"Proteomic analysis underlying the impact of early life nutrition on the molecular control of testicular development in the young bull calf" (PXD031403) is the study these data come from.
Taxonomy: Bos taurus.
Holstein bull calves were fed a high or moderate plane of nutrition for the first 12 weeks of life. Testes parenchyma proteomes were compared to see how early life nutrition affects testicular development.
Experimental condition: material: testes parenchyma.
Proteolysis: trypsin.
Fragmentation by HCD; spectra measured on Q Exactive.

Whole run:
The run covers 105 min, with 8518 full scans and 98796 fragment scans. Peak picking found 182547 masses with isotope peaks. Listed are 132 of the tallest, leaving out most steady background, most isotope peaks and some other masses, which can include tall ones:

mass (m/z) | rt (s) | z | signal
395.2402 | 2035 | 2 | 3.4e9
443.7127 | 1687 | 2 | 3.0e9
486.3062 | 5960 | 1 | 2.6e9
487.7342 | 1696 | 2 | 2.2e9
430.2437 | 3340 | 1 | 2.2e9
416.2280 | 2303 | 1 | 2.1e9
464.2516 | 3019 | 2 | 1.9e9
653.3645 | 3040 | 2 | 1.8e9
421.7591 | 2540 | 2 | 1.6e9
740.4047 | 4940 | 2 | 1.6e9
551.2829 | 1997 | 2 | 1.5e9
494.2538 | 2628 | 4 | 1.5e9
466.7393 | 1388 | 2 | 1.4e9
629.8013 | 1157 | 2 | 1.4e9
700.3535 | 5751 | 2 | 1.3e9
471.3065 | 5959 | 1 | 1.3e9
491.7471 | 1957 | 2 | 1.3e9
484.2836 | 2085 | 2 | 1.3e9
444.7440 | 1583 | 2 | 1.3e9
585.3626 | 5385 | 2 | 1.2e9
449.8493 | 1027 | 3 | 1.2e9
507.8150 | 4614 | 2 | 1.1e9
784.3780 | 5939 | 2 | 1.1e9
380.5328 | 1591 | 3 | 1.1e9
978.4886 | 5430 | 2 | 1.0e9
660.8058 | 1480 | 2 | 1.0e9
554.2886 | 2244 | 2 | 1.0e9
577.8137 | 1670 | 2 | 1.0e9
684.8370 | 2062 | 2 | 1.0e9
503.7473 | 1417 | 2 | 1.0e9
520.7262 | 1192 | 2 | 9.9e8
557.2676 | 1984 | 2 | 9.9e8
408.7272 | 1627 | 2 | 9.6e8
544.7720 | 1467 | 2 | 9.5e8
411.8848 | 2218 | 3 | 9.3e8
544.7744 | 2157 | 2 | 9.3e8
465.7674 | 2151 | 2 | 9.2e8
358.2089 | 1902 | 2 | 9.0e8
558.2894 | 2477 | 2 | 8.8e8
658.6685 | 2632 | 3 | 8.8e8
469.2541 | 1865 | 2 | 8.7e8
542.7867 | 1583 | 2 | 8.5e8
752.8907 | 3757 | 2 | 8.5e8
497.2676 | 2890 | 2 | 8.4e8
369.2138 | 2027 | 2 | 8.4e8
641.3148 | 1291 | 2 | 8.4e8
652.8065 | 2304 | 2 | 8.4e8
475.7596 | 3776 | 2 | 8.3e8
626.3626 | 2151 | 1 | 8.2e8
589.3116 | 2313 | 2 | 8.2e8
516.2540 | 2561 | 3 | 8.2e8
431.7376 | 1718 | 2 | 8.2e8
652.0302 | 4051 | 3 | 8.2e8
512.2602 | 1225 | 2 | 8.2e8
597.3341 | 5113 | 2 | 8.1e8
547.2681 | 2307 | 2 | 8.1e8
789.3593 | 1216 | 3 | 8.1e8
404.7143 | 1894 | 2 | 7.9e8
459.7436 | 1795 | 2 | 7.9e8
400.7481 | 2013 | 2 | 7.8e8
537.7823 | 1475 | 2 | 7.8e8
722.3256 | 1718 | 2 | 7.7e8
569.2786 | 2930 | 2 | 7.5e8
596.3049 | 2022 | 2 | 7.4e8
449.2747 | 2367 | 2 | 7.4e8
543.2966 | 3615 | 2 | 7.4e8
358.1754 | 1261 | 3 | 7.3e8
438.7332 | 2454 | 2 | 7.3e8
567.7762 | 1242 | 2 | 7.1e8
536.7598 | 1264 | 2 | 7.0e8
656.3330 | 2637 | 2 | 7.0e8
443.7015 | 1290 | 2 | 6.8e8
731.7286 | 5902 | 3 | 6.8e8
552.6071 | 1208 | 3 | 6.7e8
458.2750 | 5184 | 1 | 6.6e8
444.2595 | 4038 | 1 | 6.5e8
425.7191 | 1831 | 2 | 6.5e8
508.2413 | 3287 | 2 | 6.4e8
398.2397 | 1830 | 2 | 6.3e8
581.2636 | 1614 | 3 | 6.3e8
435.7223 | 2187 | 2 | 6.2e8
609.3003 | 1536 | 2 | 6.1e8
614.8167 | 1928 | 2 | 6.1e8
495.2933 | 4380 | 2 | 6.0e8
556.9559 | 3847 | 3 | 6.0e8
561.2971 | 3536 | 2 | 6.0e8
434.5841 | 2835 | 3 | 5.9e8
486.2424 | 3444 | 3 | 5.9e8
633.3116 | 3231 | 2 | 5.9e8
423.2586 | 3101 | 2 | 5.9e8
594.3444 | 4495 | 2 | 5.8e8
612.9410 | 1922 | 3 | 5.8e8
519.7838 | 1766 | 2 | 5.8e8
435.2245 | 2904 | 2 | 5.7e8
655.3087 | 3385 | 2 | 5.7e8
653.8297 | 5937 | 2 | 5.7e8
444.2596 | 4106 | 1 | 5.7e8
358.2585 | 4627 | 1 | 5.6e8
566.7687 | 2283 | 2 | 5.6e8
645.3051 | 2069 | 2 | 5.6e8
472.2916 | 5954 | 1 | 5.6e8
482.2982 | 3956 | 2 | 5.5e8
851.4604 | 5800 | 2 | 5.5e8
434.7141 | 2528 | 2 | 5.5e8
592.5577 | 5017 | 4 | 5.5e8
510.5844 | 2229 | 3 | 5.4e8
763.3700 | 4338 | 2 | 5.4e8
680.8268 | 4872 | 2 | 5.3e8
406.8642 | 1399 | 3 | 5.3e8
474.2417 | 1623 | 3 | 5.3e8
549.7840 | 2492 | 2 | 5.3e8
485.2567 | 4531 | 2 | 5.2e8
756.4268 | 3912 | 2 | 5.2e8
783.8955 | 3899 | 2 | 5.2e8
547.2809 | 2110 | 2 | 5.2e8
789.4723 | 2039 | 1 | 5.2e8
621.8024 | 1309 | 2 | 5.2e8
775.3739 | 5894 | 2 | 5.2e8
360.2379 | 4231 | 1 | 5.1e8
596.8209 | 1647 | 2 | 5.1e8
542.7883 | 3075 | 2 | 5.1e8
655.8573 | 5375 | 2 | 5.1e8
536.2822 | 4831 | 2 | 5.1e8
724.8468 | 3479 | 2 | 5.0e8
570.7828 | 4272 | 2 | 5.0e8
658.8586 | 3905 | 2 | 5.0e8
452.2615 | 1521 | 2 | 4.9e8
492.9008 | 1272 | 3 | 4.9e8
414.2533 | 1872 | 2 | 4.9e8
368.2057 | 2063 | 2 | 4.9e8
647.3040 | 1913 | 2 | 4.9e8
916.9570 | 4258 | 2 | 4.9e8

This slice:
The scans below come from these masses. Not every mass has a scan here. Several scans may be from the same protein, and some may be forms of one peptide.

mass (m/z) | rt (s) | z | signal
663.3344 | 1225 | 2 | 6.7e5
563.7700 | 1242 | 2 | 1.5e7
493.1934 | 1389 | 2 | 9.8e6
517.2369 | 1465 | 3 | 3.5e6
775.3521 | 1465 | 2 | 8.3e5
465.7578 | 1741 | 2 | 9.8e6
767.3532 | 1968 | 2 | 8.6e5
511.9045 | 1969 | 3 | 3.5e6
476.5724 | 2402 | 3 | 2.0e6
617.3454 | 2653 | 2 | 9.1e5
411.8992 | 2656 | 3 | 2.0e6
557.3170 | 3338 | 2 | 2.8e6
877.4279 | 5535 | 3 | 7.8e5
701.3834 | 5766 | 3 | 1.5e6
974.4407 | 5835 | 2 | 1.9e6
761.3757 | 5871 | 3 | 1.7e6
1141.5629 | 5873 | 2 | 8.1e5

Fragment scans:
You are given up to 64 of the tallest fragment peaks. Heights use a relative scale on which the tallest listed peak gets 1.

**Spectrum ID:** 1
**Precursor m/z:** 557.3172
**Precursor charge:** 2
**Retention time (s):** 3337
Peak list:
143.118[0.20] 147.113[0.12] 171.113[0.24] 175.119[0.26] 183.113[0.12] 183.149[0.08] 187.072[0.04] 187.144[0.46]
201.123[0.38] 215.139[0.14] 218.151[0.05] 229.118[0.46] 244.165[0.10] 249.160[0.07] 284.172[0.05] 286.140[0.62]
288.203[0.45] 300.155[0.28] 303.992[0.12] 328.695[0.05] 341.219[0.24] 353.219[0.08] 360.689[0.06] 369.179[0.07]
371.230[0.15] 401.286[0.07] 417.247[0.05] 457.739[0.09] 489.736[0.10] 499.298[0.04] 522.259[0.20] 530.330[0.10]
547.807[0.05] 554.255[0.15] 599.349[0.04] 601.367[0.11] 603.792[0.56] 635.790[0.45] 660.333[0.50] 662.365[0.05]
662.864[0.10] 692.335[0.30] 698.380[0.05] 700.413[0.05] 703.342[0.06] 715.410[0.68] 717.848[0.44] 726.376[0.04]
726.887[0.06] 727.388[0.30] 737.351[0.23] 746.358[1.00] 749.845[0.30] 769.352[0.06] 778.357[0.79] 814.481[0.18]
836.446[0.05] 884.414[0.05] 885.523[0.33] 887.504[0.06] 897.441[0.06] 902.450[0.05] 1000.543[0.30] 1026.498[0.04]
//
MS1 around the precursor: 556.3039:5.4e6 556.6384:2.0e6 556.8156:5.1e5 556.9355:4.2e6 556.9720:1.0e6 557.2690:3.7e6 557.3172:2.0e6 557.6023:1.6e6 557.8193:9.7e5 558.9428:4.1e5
Ranked matches:
* IDAVNAEIIR, 99%
Marked peaks:
mz,ion
175.119,y(1)+
201.123,a(2)+
229.118,b(2)+
286.140,internal DAV
288.203,y(2)+
300.155,b(3)+
401.286,y(3)+
530.330,y(4)+
601.367,y(5)+
698.380,y(6)-NH3+
715.410,y(6)+
814.481,y(7)+
885.523,y(8)+
1000.543,y(9)+

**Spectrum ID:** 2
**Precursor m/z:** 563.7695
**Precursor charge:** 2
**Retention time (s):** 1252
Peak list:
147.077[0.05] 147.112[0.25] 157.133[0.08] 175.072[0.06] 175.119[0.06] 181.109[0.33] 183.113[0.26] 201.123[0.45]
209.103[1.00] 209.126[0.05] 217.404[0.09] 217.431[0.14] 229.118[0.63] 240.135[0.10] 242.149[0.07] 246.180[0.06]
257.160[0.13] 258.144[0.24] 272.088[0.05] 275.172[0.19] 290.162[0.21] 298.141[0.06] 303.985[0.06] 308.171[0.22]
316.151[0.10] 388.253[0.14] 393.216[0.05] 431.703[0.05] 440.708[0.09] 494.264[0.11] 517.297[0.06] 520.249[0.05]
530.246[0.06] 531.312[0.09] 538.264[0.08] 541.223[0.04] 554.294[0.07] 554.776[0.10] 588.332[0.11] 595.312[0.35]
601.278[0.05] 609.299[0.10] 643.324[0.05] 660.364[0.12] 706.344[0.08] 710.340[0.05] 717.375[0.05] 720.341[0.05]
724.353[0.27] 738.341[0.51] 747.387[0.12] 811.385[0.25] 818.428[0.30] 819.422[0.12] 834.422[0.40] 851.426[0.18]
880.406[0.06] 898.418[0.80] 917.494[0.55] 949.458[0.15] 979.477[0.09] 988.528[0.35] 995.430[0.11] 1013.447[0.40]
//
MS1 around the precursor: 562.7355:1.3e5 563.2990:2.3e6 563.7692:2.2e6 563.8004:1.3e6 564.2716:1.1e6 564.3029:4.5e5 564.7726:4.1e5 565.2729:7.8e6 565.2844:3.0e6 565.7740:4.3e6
Ranked matches:
* LDSSETTM(ox)VK, 99%
Marked peaks:
mz,ion
147.112,y(1)+
201.123,a(2)+
229.118,b(2)+
246.180,y(2)+
298.141,b(3)-H2O+
316.151,b(3)+
393.216,y(3)+
440.708,y(8)-H2O++
494.264,y(4)+
531.312,y(5)-CH4SO+
595.312,y(5)+
706.344,y(6)-H2O+
724.353,y(6)+
747.387,y(7)-CH4SO+
811.385,y(7)+
834.422,y(8)-CH4SO+
880.406,y(8)-H2O+
898.418,y(8)+
995.430,y(9)-H2O+
1013.447,y(9)+

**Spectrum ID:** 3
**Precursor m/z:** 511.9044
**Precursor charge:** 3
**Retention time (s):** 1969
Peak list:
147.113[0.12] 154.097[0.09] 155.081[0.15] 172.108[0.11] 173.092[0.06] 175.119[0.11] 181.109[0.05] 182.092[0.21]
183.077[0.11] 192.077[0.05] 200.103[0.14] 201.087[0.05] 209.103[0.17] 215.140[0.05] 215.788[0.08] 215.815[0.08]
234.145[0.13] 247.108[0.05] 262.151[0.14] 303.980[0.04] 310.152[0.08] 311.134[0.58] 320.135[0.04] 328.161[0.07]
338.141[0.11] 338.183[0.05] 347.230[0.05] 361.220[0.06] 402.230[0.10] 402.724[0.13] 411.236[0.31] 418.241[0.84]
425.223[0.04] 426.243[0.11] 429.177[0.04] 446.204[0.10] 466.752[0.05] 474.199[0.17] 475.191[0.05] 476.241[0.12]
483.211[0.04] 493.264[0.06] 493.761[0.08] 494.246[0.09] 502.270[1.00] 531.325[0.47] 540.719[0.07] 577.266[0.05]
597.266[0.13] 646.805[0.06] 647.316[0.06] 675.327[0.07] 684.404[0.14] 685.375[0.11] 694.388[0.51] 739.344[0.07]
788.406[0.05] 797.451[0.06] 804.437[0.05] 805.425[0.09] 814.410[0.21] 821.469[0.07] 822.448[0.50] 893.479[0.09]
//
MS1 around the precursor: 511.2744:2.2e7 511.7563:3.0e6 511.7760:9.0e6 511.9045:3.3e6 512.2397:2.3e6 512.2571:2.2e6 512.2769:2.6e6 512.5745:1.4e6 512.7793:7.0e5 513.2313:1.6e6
Ranked matches:
* EVHTQAENAEFMK, 90%
Marked peaks:
mz,ion
147.113,y(1)+
338.183,a(3)+
425.223,y(3)+
446.204,b(8)-H2O++
577.266,b(5)-H2O+
739.344,y(6)+
Likely interfering peptide: QAQYLGVSR (2+, m/z 511.28): y(1)+ 175.119, b(2)+ 200.103, y(2)+ 262.151, b(3)+ 328.161, y(3)+ 361.220, y(4)+ 418.241, y(5)+ 531.325, y(6)+ 694.388, y(7)+ 822.448, y(8)+ 893.479

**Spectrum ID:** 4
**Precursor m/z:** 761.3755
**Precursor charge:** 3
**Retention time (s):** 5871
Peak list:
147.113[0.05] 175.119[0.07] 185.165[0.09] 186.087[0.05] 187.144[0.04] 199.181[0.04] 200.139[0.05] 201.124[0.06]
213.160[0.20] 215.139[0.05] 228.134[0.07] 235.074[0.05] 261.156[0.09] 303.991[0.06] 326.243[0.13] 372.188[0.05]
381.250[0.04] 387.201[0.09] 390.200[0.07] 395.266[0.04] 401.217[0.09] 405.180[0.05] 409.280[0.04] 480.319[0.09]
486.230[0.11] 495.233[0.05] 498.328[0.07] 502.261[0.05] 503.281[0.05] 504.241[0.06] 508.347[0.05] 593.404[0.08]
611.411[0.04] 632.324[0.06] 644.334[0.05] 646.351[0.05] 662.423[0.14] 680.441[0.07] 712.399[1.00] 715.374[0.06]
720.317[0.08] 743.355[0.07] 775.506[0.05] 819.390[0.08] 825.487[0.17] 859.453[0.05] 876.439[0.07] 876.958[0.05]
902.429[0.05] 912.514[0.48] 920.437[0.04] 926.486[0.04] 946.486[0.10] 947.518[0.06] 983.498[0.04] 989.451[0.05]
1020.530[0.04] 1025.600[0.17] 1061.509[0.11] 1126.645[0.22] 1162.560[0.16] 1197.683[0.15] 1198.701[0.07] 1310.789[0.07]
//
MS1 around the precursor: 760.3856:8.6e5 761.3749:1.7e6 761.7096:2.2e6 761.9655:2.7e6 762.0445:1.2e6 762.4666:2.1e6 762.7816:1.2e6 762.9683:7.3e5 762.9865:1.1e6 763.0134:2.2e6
Ranked matches:
* M(ox)SGLVTDVTSLTDSVQELENK, 99%
Marked peaks:
mz,ion
147.113,y(1)+
235.074,b(2)+
261.156,y(2)+
372.188,y(3)-H2O+
390.200,y(3)+
405.180,b(4)+
486.230,b(5)-H2O+
503.281,y(4)+
504.241,b(5)+
632.324,y(5)+
720.317,b(7)+
743.355,y(6)-NH3+
819.390,b(8)+
859.453,y(7)+
902.429,b(9)-H2O+
920.437,b(9)+
946.486,y(8)+
989.451,b(10)-H2O+
1061.509,y(9)+
1162.560,y(10)+
Likely interfering peptide: VLLATLSIPITPER (2+, m/z 761.96): y(1)+ 175.119, b(2)+ 213.160, b(3)+ 326.243, y(3)+ 401.217, b(5)+ 498.328, y(4)+ 502.261, b(6)+ 611.411, y(6)+ 712.399, y(7)+ 825.487, y(8)+ 912.514, y(9)+ 1025.600, y(10)+ 1126.645, y(11)+ 1197.683

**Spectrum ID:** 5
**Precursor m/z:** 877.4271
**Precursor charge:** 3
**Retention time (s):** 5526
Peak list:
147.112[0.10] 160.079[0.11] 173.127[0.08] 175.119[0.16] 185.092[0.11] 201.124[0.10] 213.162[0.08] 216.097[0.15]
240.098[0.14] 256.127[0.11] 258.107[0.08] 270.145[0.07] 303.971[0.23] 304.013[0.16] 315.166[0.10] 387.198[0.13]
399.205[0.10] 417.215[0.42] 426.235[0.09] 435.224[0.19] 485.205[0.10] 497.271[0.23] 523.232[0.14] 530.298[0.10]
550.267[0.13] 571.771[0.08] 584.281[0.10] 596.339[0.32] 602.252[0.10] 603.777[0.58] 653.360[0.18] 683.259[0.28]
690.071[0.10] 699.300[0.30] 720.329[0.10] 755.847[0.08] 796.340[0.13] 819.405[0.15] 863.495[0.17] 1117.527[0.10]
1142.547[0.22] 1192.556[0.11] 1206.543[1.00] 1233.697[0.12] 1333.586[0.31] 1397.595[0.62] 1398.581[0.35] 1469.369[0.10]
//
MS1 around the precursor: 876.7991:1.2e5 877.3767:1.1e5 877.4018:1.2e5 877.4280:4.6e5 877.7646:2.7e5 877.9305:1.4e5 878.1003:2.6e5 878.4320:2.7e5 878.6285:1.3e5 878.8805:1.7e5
Ranked matches:
* SPAVAAVGPIEQLPDFNQIC(cam)SNM(ox)R, 99%
Marked peaks:
mz,ion
175.119,y(1)+
185.092,b(2)+
256.127,b(3)+
426.235,b(5)+
497.271,b(6)+
523.232,y(4)+
596.339,b(7)+
602.252,internal PDFNQ
653.360,b(8)+
683.259,y(5)+
699.300,y(11)++
755.847,y(12)++
796.340,y(6)+
863.495,b(10)+
1233.697,b(13)+
1333.586,y(11)-CH4SO+
1397.595,y(11)+

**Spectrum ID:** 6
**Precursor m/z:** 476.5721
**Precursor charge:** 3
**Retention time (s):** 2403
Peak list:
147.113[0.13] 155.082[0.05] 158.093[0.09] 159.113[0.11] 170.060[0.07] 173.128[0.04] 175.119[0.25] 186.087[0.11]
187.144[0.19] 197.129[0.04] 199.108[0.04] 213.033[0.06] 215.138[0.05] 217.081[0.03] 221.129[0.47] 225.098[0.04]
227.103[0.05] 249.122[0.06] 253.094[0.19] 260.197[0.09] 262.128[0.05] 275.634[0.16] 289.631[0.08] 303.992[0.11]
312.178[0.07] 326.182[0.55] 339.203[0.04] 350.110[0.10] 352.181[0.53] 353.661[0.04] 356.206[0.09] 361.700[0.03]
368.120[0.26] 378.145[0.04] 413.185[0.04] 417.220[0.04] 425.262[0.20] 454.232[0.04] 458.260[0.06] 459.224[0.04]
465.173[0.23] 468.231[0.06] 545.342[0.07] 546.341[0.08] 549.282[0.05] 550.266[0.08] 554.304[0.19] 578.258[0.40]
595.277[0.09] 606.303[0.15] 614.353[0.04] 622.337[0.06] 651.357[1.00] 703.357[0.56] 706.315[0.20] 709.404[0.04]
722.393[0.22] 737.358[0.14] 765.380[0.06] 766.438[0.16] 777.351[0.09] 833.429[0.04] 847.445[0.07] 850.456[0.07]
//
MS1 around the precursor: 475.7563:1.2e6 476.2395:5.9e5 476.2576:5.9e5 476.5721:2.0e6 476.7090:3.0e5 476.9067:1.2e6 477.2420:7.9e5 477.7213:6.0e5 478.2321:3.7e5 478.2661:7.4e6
Ranked matches:
* DHDPLQAPELHR, 99%
Marked peaks:
mz,ion
158.093,y(1)-NH3+
175.119,y(1)+
199.108,internal PE-CO
225.098,a(2)+
227.103,internal PE
253.094,b(2)+
289.631,b(5)++
312.178,y(2)+
326.182,y(5)++
339.203,internal PLQ
350.110,b(3)-H2O+
353.661,b(6)++
361.700,y(6)++
368.120,b(3)+
417.220,y(7)-NH3++
425.262,y(3)+
454.232,internal DPLQ
465.173,b(4)+
550.266,a(5)+
554.304,y(4)+
578.258,b(5)+
651.357,y(5)+
706.315,b(6)+
722.393,y(6)+
777.351,b(7)+
833.429,y(7)-NH3+
850.456,y(7)+

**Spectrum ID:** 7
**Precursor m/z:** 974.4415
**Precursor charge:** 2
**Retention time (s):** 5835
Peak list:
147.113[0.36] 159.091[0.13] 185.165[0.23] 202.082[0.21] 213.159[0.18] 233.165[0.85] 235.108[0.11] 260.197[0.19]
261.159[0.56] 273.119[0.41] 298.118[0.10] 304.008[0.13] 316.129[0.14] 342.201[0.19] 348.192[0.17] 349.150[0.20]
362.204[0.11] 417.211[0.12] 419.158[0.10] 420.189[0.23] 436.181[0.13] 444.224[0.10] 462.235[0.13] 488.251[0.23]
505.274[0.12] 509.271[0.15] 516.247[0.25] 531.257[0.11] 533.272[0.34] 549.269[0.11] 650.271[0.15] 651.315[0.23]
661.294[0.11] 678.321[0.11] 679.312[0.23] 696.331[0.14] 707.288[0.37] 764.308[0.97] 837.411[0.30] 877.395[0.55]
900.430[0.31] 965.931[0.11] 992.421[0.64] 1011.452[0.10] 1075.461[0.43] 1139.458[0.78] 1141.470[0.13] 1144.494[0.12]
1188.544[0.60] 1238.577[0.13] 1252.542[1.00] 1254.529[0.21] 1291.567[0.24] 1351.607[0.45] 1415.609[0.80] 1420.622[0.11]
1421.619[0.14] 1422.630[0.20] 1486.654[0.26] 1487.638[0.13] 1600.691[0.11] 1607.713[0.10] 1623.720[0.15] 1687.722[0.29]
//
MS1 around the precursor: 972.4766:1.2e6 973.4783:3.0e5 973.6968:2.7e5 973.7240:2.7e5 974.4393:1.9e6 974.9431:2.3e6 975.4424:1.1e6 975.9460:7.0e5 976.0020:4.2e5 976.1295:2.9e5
Ranked matches:
* IVEWEFDEPMYFNTK, 90%
Marked peaks:
mz,ion
147.113,y(1)+
159.091,W immonium
185.165,a(2)+
213.159,b(2)+
342.201,b(3)+
362.204,y(3)+
509.271,y(4)+
900.430,y(7)+
965.931,p-NH3++
1011.452,y(8)-H2O+
1144.494,y(9)+
1291.567,y(10)+
1420.622,y(11)+
1421.619,b(11)-H2O+
1422.630,b(11)-H2O+ iso1

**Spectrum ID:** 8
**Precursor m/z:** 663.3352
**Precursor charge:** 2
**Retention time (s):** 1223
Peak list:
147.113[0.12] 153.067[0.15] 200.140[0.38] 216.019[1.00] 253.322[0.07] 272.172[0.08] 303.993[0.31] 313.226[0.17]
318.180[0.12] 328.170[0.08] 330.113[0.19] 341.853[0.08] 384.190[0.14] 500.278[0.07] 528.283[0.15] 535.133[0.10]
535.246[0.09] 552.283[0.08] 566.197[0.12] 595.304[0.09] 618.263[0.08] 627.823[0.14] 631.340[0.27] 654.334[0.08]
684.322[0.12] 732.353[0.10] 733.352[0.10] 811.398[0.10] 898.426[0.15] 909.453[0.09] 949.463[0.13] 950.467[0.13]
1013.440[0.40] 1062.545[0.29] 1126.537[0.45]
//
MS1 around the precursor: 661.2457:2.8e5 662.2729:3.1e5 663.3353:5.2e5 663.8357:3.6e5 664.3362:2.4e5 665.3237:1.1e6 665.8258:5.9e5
Against scan 2, this peptide measures about 199.13 Da heavier. Shared peaks include that scan's y(1)+, y(5)+, y(7)+, y(8)+ and y(9)+.
Ranked matches:
* AKLDSSETTM(ox)VK, 99%
Marked peaks:
mz,ion
147.113,y(1)+
200.140,b(2)+
313.226,b(3)+
595.304,y(5)+
627.823,y(11)++
631.340,p-CH4SO++
654.334,p-H2O++
811.398,y(7)+
898.426,y(8)+
1013.440,y(9)+
1062.545,y(10)-CH4SO+
1126.537,y(10)+

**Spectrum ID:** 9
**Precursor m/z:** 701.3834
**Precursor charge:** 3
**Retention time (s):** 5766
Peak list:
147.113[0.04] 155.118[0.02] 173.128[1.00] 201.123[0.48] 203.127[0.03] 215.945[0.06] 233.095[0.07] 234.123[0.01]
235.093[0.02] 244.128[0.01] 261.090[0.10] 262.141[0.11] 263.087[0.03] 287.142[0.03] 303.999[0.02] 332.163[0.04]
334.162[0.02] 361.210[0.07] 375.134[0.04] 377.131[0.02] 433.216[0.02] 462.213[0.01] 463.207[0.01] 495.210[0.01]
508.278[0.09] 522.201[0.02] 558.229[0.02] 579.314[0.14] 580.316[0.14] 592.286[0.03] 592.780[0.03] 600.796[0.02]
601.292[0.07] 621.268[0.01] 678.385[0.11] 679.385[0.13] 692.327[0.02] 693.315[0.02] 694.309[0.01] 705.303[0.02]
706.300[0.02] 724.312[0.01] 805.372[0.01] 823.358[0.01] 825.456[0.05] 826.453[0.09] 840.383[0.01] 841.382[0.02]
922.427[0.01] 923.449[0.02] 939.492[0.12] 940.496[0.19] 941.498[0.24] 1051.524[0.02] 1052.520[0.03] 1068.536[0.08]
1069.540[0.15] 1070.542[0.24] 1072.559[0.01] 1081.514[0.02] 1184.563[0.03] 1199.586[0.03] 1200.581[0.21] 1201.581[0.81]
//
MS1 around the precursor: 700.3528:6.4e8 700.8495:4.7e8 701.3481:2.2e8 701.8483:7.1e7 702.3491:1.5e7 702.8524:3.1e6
Ranked matches: unknown
Seems to contain ions of: TVMENFVAFVDK (2+, m/z 700.35): y(1)+ 147.113, b(2)+ 201.123, y(2)+ 262.141, b(3)+ 332.163, y(3)+ 361.210, y(4)+ 508.278, y(5)+ 579.314, y(6)+ 678.385, y(7)+ 825.456, y(8)+ 939.492, y(9)+ 1068.536

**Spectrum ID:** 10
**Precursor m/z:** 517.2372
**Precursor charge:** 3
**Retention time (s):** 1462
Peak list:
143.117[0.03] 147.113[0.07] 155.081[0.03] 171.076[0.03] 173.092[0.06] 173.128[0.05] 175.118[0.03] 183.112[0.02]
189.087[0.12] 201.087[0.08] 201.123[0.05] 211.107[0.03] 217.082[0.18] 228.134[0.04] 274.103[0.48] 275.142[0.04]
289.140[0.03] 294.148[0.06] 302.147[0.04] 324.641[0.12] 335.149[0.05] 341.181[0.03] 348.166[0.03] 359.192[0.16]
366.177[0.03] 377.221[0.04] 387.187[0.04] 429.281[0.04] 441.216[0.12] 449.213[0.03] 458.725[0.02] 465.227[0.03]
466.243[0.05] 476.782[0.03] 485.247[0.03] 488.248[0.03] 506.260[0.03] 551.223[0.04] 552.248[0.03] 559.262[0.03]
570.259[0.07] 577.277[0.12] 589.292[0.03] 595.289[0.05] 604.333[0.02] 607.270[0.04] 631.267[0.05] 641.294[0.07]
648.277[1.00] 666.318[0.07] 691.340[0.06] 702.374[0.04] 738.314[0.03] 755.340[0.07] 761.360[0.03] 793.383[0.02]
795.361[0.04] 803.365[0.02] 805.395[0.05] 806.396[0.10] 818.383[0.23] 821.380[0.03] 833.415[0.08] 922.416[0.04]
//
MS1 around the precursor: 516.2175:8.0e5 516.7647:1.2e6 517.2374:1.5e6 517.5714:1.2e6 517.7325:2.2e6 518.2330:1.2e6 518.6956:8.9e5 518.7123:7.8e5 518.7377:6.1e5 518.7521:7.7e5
Compared with scan 3, the neutral mass is about 16.00 Da heavier. Shared peaks include that scan's y(1)+. Moved by the same mass: scan 3's y(3)+ to 441.216, y(6)+ to 755.340.
Ranked matches:
* EVHTQAENAEFM(ox)K, 99%
Marked peaks:
mz,ion
147.113,y(1)+
201.123,a(2)+
211.107,b(2)-H2O+
289.140,b(5)-H2O++
294.148,y(2)+
348.166,b(3)-H2O+
366.177,b(3)+
377.221,y(3)-CH4SO+
441.216,y(3)+
449.213,b(4)-H2O+
466.243,internal VHTQ
506.260,y(4)-CH4SO+
552.248,y(4)-H2O+
570.259,y(4)+
577.277,b(5)-H2O+
595.289,b(5)+
641.294,y(5)+
666.318,b(6)+
691.340,y(6)-CH4SO+
738.314,y(6)-NH3+
755.340,y(6)+
795.361,b(7)+
Likely interfering peptide: SEGLPSEC(cam)R (2+, m/z 517.73): y(1)+ 175.118, b(2)+ 217.082, b(3)+ 274.103, y(2)+ 335.149, b(4)+ 387.187, y(4)+ 551.223, y(5)+ 648.277, y(6)+ 761.360, y(7)+ 818.383

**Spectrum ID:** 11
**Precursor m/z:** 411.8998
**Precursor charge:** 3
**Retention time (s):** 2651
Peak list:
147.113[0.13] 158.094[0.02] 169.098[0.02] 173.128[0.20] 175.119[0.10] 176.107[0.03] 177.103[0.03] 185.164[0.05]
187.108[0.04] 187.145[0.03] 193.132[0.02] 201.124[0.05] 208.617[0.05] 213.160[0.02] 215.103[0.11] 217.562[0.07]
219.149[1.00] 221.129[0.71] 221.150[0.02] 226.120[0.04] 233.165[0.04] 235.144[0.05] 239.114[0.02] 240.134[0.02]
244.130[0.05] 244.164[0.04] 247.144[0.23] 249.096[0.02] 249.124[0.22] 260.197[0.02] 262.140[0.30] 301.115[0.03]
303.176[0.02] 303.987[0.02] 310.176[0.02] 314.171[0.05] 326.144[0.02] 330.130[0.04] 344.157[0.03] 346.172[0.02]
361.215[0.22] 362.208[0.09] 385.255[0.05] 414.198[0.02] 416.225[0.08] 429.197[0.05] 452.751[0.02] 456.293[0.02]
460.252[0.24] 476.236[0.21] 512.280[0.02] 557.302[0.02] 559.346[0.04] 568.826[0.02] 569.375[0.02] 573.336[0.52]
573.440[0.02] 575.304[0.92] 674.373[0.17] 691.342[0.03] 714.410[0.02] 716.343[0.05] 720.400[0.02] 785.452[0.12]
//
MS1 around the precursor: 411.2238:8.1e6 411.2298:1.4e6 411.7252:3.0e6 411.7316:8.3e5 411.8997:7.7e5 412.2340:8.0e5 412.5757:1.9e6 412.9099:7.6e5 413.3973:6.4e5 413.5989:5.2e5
Ranked matches:
* TVTFANDLKPK, 90%
Marked peaks:
mz,ion
147.113,y(1)+
173.128,a(2)+
201.124,b(2)+
244.164,y(2)+
714.410,y(6)+
785.452,y(7)+

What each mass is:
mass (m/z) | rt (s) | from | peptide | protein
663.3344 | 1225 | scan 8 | AKLDSSETTM(ox)VK | SAE1
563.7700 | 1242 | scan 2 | LDSSETTM(ox)VK | SAE1
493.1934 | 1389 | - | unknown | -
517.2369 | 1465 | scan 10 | EVHTQAENAEFM(ox)K | HMOX1
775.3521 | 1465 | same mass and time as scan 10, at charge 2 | EVHTQAENAEFM(ox)K | HMOX1
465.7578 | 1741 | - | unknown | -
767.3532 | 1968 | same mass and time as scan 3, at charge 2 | EVHTQAENAEFMK | HMOX1
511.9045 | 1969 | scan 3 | EVHTQAENAEFMK | HMOX1
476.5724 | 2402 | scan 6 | DHDPLQAPELHR | HMOX1
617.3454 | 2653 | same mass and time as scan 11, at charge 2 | TVTFANDLKPK | IKBIP
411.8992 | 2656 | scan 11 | TVTFANDLKPK | IKBIP
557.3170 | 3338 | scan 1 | IDAVNAEIIR | PMPCB
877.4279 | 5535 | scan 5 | SPAVAAVGPIEQLPDFNQIC(cam)SNM(ox)R | PMPCB
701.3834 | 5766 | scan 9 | unknown | -
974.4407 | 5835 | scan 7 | IVEWEFDEPMYFNTK | CD48
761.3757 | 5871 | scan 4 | M(ox)SGLVTDVTSLTDSVQELENK | IKBIP
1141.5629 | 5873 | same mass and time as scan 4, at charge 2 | M(ox)SGLVTDVTSLTDSVQELENK | IKBIP

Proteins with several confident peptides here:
- Scans 1 and 5: 2 peptides of Mitochondrial-processing peptidase subunit beta (PMPCB, Q3SZ71). These scans cover residues 443-452 and 463-486 of its 490 residues.
- Scans 2 and 8: 2 peptides of SUMO-activating enzyme subunit 1 (SAE1, A2VE14). These scans cover residues 197-208 of its 346 residues.
- Scans 3, 6 and 10: 2 peptides of Heme oxygenase 1 (HMOX1, Q5E9F2). These scans cover residues 24-36 and 228-239 of its 289 residues.
- Scans 4 and 11: 2 peptides of Inhibitor of nuclear factor kappa-B kinase-interacting protein (IKBIP, A2VE53). These scans cover residues 181-201 and 272-282 of its 349 residues.